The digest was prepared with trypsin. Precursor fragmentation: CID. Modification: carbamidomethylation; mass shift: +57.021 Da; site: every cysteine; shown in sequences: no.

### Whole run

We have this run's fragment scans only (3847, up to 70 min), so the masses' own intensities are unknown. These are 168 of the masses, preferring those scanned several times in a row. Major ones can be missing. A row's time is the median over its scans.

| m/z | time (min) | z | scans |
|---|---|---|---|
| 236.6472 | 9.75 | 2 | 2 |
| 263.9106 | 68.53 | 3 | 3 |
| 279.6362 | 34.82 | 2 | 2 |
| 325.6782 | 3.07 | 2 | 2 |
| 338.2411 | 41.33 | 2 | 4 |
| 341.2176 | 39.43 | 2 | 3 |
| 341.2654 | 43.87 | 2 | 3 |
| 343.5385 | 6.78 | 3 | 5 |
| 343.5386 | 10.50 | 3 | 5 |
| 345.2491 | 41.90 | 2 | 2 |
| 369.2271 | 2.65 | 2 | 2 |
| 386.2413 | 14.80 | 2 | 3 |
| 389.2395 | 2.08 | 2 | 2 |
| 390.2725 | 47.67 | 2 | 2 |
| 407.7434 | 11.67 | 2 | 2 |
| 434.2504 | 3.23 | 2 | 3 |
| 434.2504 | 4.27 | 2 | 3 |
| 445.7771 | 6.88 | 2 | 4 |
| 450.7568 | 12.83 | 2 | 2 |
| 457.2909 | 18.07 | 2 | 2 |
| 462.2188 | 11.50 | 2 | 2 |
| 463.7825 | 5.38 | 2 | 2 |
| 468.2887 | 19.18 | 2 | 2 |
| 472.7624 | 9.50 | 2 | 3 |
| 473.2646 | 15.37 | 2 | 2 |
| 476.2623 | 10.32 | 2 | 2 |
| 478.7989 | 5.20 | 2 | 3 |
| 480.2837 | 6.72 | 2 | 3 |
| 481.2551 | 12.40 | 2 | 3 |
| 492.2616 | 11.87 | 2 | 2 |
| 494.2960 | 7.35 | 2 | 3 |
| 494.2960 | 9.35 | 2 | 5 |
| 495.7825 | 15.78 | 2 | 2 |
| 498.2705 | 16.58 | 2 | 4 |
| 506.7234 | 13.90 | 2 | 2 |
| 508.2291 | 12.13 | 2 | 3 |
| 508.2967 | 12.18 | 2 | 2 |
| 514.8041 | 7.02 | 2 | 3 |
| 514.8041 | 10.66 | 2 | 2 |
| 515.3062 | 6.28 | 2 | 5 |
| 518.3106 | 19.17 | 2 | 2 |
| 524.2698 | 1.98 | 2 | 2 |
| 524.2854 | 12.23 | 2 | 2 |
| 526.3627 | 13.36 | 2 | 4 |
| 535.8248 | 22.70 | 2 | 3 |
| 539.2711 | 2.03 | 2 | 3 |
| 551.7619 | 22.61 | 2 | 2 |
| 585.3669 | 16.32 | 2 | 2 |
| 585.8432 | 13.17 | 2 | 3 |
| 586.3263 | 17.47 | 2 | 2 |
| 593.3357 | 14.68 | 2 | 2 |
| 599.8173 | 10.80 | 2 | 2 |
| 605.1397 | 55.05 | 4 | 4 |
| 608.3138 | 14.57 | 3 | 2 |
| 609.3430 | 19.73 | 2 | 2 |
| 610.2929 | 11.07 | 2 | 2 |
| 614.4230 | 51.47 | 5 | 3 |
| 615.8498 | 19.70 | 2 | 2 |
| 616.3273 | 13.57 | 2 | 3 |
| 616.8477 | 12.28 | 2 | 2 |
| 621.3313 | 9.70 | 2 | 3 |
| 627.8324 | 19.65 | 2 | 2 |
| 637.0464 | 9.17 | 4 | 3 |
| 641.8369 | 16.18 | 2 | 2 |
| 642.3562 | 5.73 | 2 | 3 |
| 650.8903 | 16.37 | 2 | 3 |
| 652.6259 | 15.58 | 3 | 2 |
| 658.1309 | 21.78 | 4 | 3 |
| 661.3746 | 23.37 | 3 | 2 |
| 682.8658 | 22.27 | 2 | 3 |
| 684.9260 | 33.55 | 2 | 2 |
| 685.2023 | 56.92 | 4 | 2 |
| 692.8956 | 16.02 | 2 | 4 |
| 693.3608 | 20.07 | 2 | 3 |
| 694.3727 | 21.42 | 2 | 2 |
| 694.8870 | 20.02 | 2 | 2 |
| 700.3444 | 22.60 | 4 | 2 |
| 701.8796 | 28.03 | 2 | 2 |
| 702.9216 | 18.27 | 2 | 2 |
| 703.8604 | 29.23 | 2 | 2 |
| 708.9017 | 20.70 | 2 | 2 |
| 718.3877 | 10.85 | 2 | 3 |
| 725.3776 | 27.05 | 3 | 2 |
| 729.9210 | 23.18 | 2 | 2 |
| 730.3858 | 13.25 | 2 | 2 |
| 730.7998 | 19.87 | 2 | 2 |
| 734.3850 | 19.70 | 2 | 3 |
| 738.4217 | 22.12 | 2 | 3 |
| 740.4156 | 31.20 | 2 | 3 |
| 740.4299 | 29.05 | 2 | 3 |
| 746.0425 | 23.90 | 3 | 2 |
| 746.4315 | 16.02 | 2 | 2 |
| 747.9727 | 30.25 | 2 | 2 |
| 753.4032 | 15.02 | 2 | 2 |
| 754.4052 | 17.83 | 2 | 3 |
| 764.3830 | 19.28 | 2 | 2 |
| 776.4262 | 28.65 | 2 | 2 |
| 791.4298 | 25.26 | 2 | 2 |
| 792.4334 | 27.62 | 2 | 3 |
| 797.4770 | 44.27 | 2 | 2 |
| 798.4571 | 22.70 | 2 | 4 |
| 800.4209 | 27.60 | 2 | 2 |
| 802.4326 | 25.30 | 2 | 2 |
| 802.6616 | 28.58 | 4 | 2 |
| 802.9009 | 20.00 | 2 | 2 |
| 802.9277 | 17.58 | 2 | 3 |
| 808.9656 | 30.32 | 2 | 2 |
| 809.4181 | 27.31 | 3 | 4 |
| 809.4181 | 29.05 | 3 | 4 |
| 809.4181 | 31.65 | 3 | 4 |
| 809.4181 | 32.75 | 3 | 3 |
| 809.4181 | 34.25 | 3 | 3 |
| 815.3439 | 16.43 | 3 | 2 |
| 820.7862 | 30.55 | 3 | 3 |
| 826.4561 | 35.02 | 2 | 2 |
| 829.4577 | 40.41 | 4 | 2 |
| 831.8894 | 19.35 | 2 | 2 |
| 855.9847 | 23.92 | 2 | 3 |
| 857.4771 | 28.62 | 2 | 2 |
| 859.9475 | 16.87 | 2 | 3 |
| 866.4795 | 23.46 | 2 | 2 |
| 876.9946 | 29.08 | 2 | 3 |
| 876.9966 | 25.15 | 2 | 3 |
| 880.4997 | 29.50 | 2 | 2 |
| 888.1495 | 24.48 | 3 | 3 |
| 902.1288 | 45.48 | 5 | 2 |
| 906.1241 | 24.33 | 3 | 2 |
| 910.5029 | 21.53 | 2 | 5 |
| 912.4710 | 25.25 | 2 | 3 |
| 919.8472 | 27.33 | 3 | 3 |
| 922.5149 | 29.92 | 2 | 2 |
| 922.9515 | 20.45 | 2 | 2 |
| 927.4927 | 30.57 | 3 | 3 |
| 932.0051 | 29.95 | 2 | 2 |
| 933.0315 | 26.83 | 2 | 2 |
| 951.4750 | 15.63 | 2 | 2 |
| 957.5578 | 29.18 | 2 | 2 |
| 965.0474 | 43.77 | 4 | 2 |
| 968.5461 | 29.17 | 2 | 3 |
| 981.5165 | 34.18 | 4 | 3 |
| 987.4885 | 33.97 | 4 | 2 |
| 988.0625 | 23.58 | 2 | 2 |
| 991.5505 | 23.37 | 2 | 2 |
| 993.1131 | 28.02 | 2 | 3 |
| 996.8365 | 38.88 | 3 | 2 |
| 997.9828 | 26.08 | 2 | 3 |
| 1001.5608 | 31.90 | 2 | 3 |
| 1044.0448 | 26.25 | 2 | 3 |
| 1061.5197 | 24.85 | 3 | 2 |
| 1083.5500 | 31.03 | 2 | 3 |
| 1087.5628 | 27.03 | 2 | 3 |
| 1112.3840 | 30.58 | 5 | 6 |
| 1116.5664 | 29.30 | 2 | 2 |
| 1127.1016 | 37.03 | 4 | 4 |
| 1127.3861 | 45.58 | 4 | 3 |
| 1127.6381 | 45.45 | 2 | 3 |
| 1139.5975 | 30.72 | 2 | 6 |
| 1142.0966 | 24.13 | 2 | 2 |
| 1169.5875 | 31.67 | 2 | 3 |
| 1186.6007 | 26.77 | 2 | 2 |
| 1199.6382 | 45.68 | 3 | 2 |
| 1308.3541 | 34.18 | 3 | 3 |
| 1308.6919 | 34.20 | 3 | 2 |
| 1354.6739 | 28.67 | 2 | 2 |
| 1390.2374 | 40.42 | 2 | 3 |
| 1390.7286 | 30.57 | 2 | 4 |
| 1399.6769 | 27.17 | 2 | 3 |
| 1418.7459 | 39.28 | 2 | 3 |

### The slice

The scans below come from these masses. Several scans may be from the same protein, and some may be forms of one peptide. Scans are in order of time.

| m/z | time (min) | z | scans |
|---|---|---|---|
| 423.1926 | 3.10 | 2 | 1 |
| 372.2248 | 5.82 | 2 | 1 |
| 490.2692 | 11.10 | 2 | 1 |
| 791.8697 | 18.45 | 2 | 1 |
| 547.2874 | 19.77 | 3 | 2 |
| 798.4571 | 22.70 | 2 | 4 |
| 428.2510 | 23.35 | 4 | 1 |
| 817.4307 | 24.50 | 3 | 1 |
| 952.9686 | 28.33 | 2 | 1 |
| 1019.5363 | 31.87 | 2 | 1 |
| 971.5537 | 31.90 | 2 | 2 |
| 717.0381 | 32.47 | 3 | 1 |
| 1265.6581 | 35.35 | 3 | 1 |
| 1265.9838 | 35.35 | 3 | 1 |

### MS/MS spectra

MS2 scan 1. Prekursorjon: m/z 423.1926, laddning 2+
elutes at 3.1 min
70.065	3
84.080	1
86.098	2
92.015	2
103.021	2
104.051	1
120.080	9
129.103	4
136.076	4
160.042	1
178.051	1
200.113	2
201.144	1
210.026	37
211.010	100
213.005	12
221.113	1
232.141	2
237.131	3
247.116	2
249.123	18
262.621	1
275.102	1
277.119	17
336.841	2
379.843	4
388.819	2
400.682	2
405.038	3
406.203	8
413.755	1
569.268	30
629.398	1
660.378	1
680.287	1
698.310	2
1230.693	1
Labelled peaks:
m/z 120.080: imm F
m/z 136.076: imm Y
m/z 232.141: y(2)+
m/z 249.123: a(2)+
m/z 277.119: b(2)+
m/z 406.203: y(4)+
m/z 569.268: y(5)+
m/z 698.310: y(6)+
Putative peptide: FEYSSGR, probability 98%

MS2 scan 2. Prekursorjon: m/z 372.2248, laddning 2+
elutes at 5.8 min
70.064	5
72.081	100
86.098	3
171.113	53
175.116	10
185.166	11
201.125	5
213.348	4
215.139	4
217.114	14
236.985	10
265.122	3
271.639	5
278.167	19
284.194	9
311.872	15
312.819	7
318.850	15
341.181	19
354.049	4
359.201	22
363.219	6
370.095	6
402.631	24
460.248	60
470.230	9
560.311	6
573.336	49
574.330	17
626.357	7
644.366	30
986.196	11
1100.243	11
Labelled peaks:
m/z 70.064: imm P
m/z 72.081: imm V
m/z 86.098: imm L/I
m/z 171.113: b(2)+
m/z 175.116: y(1)+
m/z 215.139: internal LT
m/z 278.167: y(5)-H2O++
m/z 284.194: b(3)+
m/z 359.201: y(3)+
m/z 363.219: parent-H2O++
m/z 460.248: y(4)+
m/z 573.336: y(5)+
m/z 626.357: y(6)-H2O+
m/z 644.366: y(6)+
Putative peptide: VALTSPR, probability 98%

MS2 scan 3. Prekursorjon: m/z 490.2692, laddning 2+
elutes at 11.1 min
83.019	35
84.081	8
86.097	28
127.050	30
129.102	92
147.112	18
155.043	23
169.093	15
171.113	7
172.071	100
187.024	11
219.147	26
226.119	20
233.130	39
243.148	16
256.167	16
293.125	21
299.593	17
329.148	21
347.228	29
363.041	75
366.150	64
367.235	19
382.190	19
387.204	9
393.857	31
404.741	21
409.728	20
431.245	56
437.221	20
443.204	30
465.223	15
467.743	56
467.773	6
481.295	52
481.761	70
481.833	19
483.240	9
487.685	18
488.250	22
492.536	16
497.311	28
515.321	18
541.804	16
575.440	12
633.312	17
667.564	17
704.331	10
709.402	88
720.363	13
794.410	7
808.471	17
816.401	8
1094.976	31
Labelled peaks:
m/z 84.081: imm K-NH3
m/z 86.097: imm L/I
m/z 129.102: y(1)-H2O+
m/z 147.112: y(1)+
m/z 155.043: b(2)-NH3+
m/z 172.071: b(2)+
m/z 243.148: a(3)+
m/z 347.228: y(3)+
m/z 404.741: y(8)++
m/z 465.223: b(5)+
m/z 481.761: parent-NH3++
m/z 497.311: y(5)-H2O+
m/z 515.321: y(5)+
m/z 633.312: b(7)+
m/z 709.402: y(7)+
m/z 808.471: y(8)+
m/z 816.401: b(9)-NH3+
Putative peptide: GNVGHPASIK, probability 98%

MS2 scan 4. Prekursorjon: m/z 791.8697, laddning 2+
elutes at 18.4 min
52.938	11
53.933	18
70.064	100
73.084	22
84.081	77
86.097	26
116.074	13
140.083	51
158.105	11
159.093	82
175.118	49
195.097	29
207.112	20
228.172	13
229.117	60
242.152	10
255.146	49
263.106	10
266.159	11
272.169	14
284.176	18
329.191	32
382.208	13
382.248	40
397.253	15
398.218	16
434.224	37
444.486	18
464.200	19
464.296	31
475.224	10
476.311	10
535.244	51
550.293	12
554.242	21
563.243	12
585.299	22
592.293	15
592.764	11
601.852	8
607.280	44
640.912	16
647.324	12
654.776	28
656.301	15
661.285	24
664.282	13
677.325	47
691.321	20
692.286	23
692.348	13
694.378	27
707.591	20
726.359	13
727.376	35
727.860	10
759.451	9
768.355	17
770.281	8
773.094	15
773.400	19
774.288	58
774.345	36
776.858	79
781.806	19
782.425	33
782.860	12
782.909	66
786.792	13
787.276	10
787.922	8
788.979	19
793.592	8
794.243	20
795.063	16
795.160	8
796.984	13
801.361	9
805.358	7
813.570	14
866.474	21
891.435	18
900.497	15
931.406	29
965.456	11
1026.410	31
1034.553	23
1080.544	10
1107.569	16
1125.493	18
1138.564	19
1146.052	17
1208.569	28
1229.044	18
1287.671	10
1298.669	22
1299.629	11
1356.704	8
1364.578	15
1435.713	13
Labelled peaks: none
Putative peptide: no peptide assigned

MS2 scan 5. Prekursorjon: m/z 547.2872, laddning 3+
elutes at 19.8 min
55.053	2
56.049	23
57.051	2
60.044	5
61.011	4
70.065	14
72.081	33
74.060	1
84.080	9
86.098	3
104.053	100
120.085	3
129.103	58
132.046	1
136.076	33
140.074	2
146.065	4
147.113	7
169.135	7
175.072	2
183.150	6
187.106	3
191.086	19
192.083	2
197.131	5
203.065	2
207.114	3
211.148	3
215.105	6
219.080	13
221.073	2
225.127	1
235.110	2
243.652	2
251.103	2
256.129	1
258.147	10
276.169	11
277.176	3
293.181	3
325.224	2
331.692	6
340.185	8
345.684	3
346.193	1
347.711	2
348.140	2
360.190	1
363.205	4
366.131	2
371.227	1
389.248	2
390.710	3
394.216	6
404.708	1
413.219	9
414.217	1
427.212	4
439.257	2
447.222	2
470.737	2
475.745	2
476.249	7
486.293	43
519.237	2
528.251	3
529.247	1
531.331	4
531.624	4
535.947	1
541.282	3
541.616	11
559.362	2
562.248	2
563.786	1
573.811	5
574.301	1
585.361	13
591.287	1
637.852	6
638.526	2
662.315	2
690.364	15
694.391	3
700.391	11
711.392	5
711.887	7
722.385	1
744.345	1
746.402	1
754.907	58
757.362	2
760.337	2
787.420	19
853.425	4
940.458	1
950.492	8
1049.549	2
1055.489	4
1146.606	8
Labelled peaks:
m/z 60.044: imm S
m/z 70.065: imm P
m/z 72.081: imm V
m/z 74.060: y(1)++
m/z 84.080: imm K-NH3
m/z 86.098: imm L/I
m/z 104.053: imm M
m/z 129.103: y(1)-H2O+
m/z 136.076: imm Y
m/z 147.113: y(1)+
m/z 175.072: internal SD-CO
m/z 187.106: internal DV-CO
m/z 191.086: a(2)+
m/z 203.065: internal SD
m/z 207.114: internal SF-CO
m/z 215.105: internal DV
m/z 219.080: b(2)+
m/z 235.110: internal SF
m/z 243.652: y(4)++
m/z 251.103: internal YS
m/z 258.147: y(2)-H2O+
m/z 276.169: internal FK
m/z 293.181: y(5)++
m/z 325.224: internal KPV
m/z 340.185: internal PIE
m/z 345.684: b(6)++
m/z 348.140: b(3)-H2O+
m/z 360.190: internal PVY
m/z 363.205: internal SFK
m/z 366.131: internal YSD
m/z 371.227: y(3)-H2O+
m/z 394.216: y(7)++
m/z 427.212: b(7)++
m/z 439.257: internal VPIE
m/z 447.222: internal PVYS
m/z 470.737: b(8)++
m/z 475.745: y(8)++
m/z 486.293: y(4)+
m/z 519.237: b(9)-H2O++
m/z 528.251: b(9)++
m/z 541.282: parent-H2O+++
m/z 541.616: parent-NH3+++
m/z 562.248: internal PVYSD
m/z 573.811: y(10)++
m/z 585.361: y(5)+
m/z 591.287: b(5)+
m/z 637.852: y(11)++
m/z 690.364: b(6)+
m/z 700.391: y(6)+
m/z 711.392: y(12)++
m/z 746.402: y(13)-NH3++
m/z 754.907: y(13)++
m/z 787.420: y(7)+
m/z 853.425: b(7)+
m/z 940.458: b(8)+
m/z 950.492: y(8)+
m/z 1049.549: y(9)+
m/z 1055.489: b(9)+
m/z 1146.606: y(10)+
Putative peptide: MSFKPVYSDVPIEK, probability 99%

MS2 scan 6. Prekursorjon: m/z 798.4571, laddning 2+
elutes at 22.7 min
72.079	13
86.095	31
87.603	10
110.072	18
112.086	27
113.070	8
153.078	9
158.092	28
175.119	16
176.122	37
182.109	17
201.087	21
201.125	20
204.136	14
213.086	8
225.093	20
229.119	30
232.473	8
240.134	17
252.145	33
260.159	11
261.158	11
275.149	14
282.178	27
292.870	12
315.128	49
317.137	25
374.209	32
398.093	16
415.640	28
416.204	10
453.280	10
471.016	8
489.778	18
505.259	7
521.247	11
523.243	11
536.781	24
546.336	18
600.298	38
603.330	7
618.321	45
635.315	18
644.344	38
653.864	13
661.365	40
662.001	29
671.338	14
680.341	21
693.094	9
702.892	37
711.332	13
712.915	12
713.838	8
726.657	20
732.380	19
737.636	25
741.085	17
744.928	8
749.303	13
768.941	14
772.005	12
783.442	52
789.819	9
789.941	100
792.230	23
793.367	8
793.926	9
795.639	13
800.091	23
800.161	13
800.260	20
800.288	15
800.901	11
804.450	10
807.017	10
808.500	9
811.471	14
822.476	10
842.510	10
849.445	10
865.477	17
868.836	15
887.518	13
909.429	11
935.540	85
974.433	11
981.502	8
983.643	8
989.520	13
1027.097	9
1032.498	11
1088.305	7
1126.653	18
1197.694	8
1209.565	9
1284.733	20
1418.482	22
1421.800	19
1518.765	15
Labelled peaks:
m/z 86.095: imm L/I
m/z 110.072: imm H
m/z 112.086: imm R-NH3
m/z 158.092: y(1)-NH3+
m/z 175.119: y(1)+
m/z 240.134: internal PAA
m/z 546.336: b(4)+
m/z 644.344: b(5)-NH3+
m/z 661.365: b(5)+
m/z 702.892: b(13)-NH3++
m/z 789.941: parent-NH3++
m/z 804.450: y(8)-H2O+
m/z 887.518: b(7)+
m/z 935.540: y(9)+
m/z 1126.653: b(10)+
m/z 1197.694: b(11)+
m/z 1284.733: b(12)+
m/z 1421.800: b(13)+
Putative peptide: RYLLDLLPAAASHR, probability 99%

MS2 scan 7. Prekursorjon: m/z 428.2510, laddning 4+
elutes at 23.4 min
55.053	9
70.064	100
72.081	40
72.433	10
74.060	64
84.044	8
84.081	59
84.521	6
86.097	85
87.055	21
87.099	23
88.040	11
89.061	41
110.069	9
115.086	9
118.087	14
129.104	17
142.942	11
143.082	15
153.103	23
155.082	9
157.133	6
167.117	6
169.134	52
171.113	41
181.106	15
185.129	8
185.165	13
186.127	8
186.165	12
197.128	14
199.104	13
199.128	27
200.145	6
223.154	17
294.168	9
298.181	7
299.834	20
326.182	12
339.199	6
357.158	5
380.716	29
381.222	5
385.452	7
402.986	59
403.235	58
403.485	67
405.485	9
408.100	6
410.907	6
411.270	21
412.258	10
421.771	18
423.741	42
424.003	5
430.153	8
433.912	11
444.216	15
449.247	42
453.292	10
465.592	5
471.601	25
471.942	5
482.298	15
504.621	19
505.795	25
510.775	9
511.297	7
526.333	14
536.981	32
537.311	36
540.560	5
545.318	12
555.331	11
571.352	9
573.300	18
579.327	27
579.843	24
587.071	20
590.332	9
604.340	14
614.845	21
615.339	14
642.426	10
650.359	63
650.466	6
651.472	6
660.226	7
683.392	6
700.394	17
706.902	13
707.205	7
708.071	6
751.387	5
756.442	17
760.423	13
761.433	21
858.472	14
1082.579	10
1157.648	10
Labelled peaks:
m/z 70.064: imm P
m/z 72.081: imm V
m/z 74.060: y(1)++
m/z 84.081: imm K-NH3
m/z 86.097: imm L/I
m/z 87.055: imm N
m/z 110.069: imm H
m/z 115.086: internal AA-CO
m/z 129.104: y(1)-H2O+
m/z 143.082: internal AA
m/z 157.133: internal LA-CO
m/z 169.134: internal PV-CO
m/z 171.113: a(2)+
m/z 185.129: internal LA
m/z 197.128: internal PV
m/z 199.104: b(2)+
m/z 298.181: b(3)+
m/z 299.834: y(8)+++
m/z 380.716: y(7)++
m/z 402.986: y(15)++++
m/z 403.235: internal LAAF
m/z 423.741: parent-H2O++++
m/z 433.912: y(12)+++
m/z 444.216: internal SNNK
m/z 449.247: y(8)++
m/z 471.601: y(13)+++
m/z 482.298: b(5)+
m/z 504.621: y(14)+++
m/z 505.795: y(9)++
m/z 536.981: y(15)+++
m/z 537.311: y(15)+++ 13C
m/z 573.300: y(5)-NH3+
m/z 579.327: y(10)++
m/z 590.332: y(5)+
m/z 604.340: b(12)++
m/z 614.845: y(11)++
m/z 650.359: y(12)++
m/z 700.394: b(7)+
m/z 706.902: y(13)++
m/z 756.442: y(14)++
m/z 760.423: y(7)+
m/z 1157.648: y(10)+
Putative peptide: TPVLAAFLHGISNNKK, probability 99%

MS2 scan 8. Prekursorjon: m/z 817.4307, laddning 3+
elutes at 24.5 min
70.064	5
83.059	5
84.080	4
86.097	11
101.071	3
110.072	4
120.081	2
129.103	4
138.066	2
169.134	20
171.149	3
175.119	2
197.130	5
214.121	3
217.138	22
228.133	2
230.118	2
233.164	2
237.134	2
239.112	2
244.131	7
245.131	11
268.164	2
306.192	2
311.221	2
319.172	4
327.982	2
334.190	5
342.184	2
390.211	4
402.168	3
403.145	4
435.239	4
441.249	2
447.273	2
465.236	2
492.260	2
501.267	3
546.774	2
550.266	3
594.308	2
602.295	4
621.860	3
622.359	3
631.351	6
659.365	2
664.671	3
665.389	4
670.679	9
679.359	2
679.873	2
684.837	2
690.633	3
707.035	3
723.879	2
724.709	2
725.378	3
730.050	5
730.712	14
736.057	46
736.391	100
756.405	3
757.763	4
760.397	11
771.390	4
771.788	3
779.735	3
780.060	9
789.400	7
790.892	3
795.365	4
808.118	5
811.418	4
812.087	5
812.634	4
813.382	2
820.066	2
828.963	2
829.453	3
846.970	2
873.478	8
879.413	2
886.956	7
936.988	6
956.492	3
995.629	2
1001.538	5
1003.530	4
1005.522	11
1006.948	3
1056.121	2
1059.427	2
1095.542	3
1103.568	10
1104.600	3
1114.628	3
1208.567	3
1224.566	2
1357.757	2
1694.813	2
Labelled peaks:
m/z 70.064: imm P
m/z 84.080: imm K-NH3
m/z 86.097: imm L/I
m/z 101.071: imm Q
m/z 110.072: imm H
m/z 175.119: y(1)+
m/z 217.138: a(2)+
m/z 245.131: b(2)+
m/z 319.172: y(3)+
m/z 334.190: internal PVH
m/z 342.184: b(3)+
m/z 390.211: y(4)+
m/z 403.145: internal TDAD
m/z 441.249: b(4)+
m/z 492.260: y(9)-H2O++
m/z 501.267: y(9)++
m/z 550.266: internal PVHTD
m/z 621.860: y(11)++
m/z 622.359: y(11)++ 13C
m/z 631.351: y(6)+
m/z 679.359: b(6)+
m/z 725.378: b(13)++
m/z 736.057: y(20)+++
m/z 736.391: y(20)+++ 13C
m/z 760.397: y(7)+
m/z 779.735: y(21)+++
m/z 789.400: b(14)++
m/z 811.418: parent-H2O+++
m/z 828.963: y(15)++
m/z 873.478: y(8)+
m/z 936.988: y(17)++
m/z 1001.538: y(9)+
m/z 1005.522: y(18)++
m/z 1103.568: y(20)++
m/z 1114.628: y(10)+
m/z 1208.567: b(11)+
m/z 1357.757: y(12)+
Putative peptide: LMPVHTDADIDKIQLEIQAGSR, probability 99%

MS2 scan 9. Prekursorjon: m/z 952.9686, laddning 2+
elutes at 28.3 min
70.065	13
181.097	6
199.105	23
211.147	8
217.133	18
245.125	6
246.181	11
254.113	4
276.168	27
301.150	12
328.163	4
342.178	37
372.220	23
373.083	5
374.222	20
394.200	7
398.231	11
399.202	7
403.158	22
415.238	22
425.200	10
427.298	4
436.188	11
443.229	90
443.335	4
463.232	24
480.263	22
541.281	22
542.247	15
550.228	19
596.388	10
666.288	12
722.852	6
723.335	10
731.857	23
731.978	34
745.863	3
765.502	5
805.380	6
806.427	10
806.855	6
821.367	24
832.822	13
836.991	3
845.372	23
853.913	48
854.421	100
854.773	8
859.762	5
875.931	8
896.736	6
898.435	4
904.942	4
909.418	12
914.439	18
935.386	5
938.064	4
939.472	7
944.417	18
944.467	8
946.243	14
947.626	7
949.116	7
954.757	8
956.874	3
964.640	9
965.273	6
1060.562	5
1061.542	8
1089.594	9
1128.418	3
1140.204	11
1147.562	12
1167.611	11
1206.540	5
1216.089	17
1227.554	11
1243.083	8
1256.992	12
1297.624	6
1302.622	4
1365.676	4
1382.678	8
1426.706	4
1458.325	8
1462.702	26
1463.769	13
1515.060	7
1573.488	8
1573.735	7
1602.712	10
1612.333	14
Labelled peaks:
m/z 70.065: imm P
m/z 181.097: b(2)-H2O+
m/z 199.105: b(2)+
m/z 342.178: internal PFP
m/z 443.229: b(4)+
m/z 463.232: y(3)-NH3+
m/z 480.263: y(3)+
m/z 722.852: y(13)-H2O++
m/z 723.335: y(13)-NH3++
m/z 731.857: y(13)++
m/z 805.380: y(14)++
m/z 845.372: b(8)+
m/z 853.913: y(15)++
m/z 944.467: parent-NH3++
m/z 1060.562: y(9)+
m/z 1147.562: y(10)+
m/z 1365.676: y(12)+
m/z 1462.702: y(13)+
Putative peptide: PTPFPMSSPSPALDFWK, probability 70%; alternatively another sequence or form, probability 30%
From: Chromosome 5 C1orf56 homolog (A0A9L0SLJ4), if the peptide is right

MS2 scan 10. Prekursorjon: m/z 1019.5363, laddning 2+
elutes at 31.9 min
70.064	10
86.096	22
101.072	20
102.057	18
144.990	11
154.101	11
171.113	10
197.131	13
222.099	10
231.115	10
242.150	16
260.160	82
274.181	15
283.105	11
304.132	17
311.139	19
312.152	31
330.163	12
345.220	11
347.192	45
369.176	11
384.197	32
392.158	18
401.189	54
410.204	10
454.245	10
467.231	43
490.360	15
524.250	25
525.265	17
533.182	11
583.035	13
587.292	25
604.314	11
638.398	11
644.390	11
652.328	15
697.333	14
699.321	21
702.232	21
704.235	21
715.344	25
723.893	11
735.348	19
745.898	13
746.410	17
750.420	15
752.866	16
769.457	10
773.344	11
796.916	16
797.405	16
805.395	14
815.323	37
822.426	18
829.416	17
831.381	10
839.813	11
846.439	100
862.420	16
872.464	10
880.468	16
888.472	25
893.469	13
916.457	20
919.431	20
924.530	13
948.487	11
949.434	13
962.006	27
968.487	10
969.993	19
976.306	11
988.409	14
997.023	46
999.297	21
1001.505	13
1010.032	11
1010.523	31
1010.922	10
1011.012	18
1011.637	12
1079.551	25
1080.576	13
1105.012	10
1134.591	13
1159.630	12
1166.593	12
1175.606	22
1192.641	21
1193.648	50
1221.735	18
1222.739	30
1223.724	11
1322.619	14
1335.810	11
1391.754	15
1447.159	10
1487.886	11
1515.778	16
Labelled peaks:
m/z 70.064: imm P
m/z 86.096: imm L/I
m/z 101.072: imm Q
m/z 242.150: y(2)-H2O+
m/z 260.160: y(2)+
m/z 304.132: internal TMA
m/z 311.139: b(2)+
m/z 330.163: y(3)-NH3+
m/z 347.192: y(3)+
m/z 410.204: b(3)+
m/z 805.395: b(7)-NH3+
m/z 822.426: b(7)+
m/z 829.416: y(8)-NH3+
m/z 846.439: y(8)+
m/z 862.420: b(8)-NH3+
m/z 949.434: b(9)-NH3+
m/z 1010.523: parent-H2O++
m/z 1011.012: parent-NH3++
m/z 1079.551: b(10)+
m/z 1159.630: y(11)+
m/z 1175.606: b(11)-NH3+
m/z 1192.641: b(11)+
m/z 1515.778: y(15)+
Putative peptide: YFVLNNAGSLIPTMAVSQL, probability 99%

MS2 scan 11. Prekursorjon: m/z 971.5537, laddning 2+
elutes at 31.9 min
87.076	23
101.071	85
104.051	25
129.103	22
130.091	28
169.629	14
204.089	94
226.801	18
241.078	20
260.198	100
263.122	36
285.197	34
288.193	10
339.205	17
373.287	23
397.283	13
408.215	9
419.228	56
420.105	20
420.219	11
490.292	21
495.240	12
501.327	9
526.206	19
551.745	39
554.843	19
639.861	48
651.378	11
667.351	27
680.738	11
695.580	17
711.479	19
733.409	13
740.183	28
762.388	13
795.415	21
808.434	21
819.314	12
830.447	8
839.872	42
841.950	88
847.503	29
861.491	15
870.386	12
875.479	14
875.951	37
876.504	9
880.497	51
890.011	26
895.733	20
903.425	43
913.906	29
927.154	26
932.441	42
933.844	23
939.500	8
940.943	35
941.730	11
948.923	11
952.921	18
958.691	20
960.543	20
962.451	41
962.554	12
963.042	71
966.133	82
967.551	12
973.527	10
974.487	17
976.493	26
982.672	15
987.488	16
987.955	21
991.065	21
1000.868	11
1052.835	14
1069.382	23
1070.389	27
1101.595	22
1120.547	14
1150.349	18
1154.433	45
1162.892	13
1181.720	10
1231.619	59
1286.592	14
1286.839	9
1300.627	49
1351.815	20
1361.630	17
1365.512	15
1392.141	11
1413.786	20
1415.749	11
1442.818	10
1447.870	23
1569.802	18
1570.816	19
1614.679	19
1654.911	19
Labelled peaks: none
Putative peptide: unknown

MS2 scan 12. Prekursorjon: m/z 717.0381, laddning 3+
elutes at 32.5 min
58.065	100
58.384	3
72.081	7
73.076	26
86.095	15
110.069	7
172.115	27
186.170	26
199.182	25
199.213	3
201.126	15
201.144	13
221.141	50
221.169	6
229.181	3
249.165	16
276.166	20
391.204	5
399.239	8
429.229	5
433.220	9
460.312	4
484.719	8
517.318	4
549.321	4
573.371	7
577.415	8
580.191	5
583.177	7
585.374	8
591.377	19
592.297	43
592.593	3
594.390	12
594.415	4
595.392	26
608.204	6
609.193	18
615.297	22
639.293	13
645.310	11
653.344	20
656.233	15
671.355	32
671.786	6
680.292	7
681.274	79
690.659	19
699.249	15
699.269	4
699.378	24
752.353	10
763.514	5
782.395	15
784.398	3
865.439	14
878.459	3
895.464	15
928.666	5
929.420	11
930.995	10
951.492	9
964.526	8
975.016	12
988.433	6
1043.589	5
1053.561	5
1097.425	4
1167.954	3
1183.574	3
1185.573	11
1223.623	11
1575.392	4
Labelled peaks: none
Putative peptide: none found

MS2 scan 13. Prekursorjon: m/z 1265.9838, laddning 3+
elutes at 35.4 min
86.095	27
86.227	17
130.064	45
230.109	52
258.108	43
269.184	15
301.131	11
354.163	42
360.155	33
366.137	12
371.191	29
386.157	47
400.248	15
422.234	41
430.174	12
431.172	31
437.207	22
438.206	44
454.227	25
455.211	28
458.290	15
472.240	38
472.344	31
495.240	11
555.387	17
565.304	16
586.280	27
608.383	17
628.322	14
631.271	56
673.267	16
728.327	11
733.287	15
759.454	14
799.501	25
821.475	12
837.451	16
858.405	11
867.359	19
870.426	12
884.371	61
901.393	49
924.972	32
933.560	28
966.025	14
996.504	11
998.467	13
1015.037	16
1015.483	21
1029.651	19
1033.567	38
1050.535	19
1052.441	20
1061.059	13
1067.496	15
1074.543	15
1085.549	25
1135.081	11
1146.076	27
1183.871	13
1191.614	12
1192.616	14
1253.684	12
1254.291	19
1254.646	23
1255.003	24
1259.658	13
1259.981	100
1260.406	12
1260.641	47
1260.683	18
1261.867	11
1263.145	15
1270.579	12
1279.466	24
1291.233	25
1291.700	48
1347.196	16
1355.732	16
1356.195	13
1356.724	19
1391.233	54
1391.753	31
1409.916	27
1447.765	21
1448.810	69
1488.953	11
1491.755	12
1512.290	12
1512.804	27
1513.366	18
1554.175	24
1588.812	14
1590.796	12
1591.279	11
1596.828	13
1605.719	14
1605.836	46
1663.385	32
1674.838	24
Labelled peaks:
m/z 86.095: imm L/I
m/z 230.109: a(2)+
m/z 258.108: b(2)+
m/z 354.163: b(3)-NH3+
m/z 360.155: internal EVM
m/z 371.191: b(3)+
m/z 431.172: internal EEAT
m/z 454.227: b(4)-H2O+
m/z 455.211: b(4)-NH3+
m/z 472.240: b(4)+
m/z 472.344: y(4)+
m/z 555.387: y(5)-H2O+
m/z 586.280: b(5)+
m/z 884.371: b(7)-NH3+
m/z 901.393: b(7)+
m/z 924.972: y(17)++
m/z 1033.567: y(9)+
m/z 1061.059: b(19)++
m/z 1067.496: b(9)-H2O+
m/z 1085.549: y(20)++
m/z 1135.081: y(21)++
m/z 1191.614: y(22)++
m/z 1259.658: parent-H2O+++
m/z 1259.981: parent-NH3+++
m/z 1291.700: y(24)++
m/z 1347.196: y(25)-NH3++
m/z 1355.732: y(25)++
m/z 1391.233: y(26)++
m/z 1447.765: y(27)++
m/z 1512.290: y(28)++
m/z 1512.804: y(28)++ 13C
m/z 1596.828: y(29)-NH3++
m/z 1674.838: y(15)+
Putative peptide: QELTNWEIAQTVLVALHSSSPTQEVMEEATLIVK at M+1, probability 85%; alternatively another sequence or form, probability 15%

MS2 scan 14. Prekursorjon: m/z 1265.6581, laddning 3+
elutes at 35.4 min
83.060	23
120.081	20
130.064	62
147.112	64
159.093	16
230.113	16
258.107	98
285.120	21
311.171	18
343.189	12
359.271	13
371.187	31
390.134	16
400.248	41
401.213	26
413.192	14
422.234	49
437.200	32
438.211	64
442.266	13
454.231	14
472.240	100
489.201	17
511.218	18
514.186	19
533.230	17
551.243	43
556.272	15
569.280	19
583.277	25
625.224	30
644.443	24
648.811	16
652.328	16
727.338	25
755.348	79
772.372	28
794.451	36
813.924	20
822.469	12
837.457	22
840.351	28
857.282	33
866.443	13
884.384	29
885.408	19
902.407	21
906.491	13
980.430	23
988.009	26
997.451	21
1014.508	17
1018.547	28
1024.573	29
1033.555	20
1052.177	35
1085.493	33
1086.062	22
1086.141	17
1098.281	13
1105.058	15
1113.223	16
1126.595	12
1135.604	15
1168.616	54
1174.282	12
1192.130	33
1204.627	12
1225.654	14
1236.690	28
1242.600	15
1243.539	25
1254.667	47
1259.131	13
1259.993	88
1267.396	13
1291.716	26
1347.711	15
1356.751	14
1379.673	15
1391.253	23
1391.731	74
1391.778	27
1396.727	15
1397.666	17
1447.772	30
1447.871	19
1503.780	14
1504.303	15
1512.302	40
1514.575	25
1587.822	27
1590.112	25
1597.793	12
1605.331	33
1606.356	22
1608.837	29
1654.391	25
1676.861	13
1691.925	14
Labelled peaks:
m/z 147.112: y(1)+
m/z 159.093: imm W
m/z 230.113: a(2)+
m/z 258.107: b(2)+
m/z 359.271: y(3)+
m/z 371.187: b(3)+
m/z 390.134: internal MEE
m/z 442.266: internal QTVL
m/z 454.231: b(4)-H2O+
m/z 472.240: b(4)+
m/z 489.201: internal EVME
m/z 644.443: y(6)+
m/z 755.348: b(6)-NH3+
m/z 772.372: b(6)+
m/z 884.384: b(7)-NH3+
m/z 997.451: b(8)-NH3+
m/z 1014.508: b(8)+
m/z 1033.555: y(9)+
m/z 1126.595: y(21)-NH3++
m/z 1259.131: b(23)-NH3++
m/z 1259.993: parent-NH3+++
m/z 1291.716: y(24)++
m/z 1391.253: y(26)++
m/z 1447.772: y(27)++
m/z 1503.780: y(28)-NH3++
m/z 1512.302: y(28)++
m/z 1587.822: y(14)+
m/z 1605.331: y(29)++
m/z 1608.837: b(14)-NH3+
Putative peptide: QELTNWEIAQTVLVALHSSSPTQEVMEEATLIVK, probability 90%

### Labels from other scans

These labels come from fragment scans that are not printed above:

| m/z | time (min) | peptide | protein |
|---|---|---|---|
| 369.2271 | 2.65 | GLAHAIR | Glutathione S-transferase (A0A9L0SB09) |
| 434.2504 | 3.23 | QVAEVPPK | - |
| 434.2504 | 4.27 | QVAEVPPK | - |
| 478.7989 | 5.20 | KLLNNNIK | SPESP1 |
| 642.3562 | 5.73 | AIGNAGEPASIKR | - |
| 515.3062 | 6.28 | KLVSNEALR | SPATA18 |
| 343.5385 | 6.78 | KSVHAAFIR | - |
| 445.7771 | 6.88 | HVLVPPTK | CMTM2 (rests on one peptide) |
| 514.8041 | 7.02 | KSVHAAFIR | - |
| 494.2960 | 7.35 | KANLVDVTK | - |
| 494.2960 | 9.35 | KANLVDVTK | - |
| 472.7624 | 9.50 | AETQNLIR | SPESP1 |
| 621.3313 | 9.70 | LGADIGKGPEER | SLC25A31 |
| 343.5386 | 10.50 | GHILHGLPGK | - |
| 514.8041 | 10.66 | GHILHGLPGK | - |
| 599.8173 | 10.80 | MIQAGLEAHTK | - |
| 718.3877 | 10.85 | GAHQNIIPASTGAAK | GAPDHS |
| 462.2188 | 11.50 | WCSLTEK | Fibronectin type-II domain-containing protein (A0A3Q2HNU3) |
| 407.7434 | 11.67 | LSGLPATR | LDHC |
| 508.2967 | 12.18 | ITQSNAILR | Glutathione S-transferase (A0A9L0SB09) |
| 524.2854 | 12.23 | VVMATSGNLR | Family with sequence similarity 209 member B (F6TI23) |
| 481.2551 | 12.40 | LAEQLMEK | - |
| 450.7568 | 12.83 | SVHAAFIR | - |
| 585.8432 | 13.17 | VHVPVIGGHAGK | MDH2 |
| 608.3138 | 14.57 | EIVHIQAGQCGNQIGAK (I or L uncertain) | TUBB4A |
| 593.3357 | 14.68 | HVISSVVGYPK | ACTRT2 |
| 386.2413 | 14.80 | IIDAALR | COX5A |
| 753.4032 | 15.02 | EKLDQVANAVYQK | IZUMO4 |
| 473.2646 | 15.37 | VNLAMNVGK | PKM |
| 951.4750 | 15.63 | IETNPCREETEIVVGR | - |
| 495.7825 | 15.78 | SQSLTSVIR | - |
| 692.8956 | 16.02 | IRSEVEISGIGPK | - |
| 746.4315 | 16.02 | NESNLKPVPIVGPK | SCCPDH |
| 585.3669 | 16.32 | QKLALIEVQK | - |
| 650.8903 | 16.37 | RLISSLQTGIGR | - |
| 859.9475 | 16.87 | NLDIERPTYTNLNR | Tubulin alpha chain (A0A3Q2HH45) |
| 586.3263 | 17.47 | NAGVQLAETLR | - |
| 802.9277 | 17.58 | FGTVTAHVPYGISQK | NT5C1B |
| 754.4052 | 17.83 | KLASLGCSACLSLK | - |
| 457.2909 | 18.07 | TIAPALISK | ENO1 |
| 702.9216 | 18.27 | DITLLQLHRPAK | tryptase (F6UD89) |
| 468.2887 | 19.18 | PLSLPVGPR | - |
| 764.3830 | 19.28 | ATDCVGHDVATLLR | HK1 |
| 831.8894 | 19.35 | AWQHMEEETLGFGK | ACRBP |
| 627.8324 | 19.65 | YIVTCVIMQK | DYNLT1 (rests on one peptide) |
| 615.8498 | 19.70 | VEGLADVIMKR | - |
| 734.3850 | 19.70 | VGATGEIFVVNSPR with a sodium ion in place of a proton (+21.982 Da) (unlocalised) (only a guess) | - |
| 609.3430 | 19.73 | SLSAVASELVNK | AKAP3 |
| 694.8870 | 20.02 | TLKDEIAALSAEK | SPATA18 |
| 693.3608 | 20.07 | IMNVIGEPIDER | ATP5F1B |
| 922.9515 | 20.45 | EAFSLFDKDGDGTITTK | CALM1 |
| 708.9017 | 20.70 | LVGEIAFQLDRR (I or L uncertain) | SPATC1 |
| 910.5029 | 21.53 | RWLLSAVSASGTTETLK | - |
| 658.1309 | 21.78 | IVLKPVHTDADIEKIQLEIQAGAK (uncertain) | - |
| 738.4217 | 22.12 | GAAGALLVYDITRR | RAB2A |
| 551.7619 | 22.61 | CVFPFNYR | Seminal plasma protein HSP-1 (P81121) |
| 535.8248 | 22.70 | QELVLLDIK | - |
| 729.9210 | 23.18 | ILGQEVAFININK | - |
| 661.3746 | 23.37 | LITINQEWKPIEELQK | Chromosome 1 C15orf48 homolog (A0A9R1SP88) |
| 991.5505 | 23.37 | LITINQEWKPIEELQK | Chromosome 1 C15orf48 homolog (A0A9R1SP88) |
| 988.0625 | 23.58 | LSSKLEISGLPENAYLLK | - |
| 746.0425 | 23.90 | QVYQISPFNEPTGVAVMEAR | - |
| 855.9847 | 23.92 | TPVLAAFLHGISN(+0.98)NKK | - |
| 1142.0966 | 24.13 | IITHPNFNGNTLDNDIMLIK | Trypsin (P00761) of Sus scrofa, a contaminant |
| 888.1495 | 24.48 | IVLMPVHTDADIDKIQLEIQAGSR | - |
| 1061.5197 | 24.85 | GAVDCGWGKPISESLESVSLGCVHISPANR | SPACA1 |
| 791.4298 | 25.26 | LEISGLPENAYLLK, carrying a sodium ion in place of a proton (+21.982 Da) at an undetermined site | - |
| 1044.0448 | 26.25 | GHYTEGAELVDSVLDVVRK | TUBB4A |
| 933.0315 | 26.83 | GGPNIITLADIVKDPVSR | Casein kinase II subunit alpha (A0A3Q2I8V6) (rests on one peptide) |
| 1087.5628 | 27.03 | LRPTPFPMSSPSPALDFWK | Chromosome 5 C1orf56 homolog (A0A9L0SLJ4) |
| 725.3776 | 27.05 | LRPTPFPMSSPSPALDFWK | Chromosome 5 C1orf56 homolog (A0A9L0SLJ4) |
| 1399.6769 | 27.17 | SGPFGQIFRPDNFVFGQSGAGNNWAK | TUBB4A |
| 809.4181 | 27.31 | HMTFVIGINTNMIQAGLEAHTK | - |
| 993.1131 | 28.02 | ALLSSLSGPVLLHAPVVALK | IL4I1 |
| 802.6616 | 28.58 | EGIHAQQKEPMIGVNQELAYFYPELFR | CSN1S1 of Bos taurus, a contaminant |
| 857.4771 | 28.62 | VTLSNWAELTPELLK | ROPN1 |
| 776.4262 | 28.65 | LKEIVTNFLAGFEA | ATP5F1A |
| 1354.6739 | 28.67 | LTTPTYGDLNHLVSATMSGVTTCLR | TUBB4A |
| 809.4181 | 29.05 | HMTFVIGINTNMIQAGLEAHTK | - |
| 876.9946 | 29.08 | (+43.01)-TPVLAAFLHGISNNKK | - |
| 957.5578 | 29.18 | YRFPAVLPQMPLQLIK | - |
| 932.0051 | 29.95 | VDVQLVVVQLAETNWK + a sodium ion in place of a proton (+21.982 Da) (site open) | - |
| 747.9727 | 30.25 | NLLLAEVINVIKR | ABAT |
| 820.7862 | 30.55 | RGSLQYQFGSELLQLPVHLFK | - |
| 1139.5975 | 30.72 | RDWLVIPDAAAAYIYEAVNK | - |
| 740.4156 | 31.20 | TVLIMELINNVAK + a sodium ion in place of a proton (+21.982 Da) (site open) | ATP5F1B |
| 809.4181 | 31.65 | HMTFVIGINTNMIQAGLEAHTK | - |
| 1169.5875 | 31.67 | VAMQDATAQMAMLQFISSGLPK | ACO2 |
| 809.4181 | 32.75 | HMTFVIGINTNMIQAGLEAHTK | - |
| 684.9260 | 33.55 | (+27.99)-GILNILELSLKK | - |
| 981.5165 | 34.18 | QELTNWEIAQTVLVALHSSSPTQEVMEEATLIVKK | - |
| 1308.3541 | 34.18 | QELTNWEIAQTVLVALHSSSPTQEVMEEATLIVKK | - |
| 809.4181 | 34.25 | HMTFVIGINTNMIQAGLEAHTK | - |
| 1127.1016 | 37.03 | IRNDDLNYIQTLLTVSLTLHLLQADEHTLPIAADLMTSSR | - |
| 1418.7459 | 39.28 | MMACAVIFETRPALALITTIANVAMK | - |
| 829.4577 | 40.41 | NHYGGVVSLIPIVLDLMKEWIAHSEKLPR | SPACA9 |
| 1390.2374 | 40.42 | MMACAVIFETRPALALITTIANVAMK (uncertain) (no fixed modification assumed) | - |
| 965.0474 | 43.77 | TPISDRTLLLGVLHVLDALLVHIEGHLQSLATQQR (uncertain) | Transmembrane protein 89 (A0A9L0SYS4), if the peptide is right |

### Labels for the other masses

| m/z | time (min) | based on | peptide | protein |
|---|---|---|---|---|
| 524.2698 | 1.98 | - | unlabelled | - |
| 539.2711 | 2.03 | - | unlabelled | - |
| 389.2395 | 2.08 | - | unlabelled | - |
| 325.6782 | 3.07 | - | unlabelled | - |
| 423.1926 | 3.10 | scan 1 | FEYSSGR | - |
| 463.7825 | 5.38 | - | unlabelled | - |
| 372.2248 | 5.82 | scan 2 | VALTSPR | - |
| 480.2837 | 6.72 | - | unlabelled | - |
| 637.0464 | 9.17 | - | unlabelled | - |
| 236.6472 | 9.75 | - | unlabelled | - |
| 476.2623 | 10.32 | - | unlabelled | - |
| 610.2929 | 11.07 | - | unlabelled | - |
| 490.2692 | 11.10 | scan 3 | GNVGHPASIK | - |
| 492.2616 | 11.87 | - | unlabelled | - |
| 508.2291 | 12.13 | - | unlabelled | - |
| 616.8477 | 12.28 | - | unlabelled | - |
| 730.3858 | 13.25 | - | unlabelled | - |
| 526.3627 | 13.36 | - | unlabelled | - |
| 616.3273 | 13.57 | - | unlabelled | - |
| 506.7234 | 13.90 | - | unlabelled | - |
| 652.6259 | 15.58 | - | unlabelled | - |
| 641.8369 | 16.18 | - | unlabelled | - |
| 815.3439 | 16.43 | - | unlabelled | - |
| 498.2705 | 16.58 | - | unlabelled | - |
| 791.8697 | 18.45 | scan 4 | unlabelled | - |
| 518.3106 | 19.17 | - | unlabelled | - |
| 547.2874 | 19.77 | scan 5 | MSFKPVYSDVPIEK | - |
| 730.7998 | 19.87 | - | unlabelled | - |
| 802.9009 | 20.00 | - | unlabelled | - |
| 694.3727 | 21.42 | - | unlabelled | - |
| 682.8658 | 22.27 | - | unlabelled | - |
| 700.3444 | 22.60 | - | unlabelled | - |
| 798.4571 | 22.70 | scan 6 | RYLLDLLPAAASHR | - |
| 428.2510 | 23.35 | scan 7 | TPVLAAFLHGISNNKK | - |
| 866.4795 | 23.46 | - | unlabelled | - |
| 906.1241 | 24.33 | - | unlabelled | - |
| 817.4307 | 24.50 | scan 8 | LMPVHTDADIDKIQLEIQAGSR | - |
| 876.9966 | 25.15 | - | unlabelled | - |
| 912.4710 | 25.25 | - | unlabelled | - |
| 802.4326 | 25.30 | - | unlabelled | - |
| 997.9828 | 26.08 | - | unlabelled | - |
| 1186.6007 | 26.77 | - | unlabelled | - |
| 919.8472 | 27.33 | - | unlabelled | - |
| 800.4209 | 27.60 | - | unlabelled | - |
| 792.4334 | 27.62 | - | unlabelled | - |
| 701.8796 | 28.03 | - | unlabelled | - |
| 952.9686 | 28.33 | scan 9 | PTPFPMSSPSPALDFWK (uncertain) | Chromosome 5 C1orf56 homolog (A0A9L0SLJ4), if the peptide is right |
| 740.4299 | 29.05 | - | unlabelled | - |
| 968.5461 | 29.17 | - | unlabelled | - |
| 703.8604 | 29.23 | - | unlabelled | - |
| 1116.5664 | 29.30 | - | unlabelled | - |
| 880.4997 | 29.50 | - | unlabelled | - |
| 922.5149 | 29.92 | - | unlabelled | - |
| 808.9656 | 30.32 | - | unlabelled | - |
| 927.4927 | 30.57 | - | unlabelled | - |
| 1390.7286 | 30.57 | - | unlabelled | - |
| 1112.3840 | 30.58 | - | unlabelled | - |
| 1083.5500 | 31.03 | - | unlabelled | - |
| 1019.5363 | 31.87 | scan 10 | YFVLNNAGSLIPTMAVSQL | - |
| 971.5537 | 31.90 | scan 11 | unlabelled | - |
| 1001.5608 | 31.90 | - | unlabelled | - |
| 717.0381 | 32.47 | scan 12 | unlabelled | - |
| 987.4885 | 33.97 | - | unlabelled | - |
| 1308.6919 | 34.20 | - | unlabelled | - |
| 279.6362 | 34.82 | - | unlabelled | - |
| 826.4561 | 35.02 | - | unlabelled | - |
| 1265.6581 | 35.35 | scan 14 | QELTNWEIAQTVLVALHSSSPTQEVMEEATLIVK | - |
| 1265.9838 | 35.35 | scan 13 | QELTNWEIAQTVLVALHSSSPTQEVMEEATLIVK at M+1 | - |
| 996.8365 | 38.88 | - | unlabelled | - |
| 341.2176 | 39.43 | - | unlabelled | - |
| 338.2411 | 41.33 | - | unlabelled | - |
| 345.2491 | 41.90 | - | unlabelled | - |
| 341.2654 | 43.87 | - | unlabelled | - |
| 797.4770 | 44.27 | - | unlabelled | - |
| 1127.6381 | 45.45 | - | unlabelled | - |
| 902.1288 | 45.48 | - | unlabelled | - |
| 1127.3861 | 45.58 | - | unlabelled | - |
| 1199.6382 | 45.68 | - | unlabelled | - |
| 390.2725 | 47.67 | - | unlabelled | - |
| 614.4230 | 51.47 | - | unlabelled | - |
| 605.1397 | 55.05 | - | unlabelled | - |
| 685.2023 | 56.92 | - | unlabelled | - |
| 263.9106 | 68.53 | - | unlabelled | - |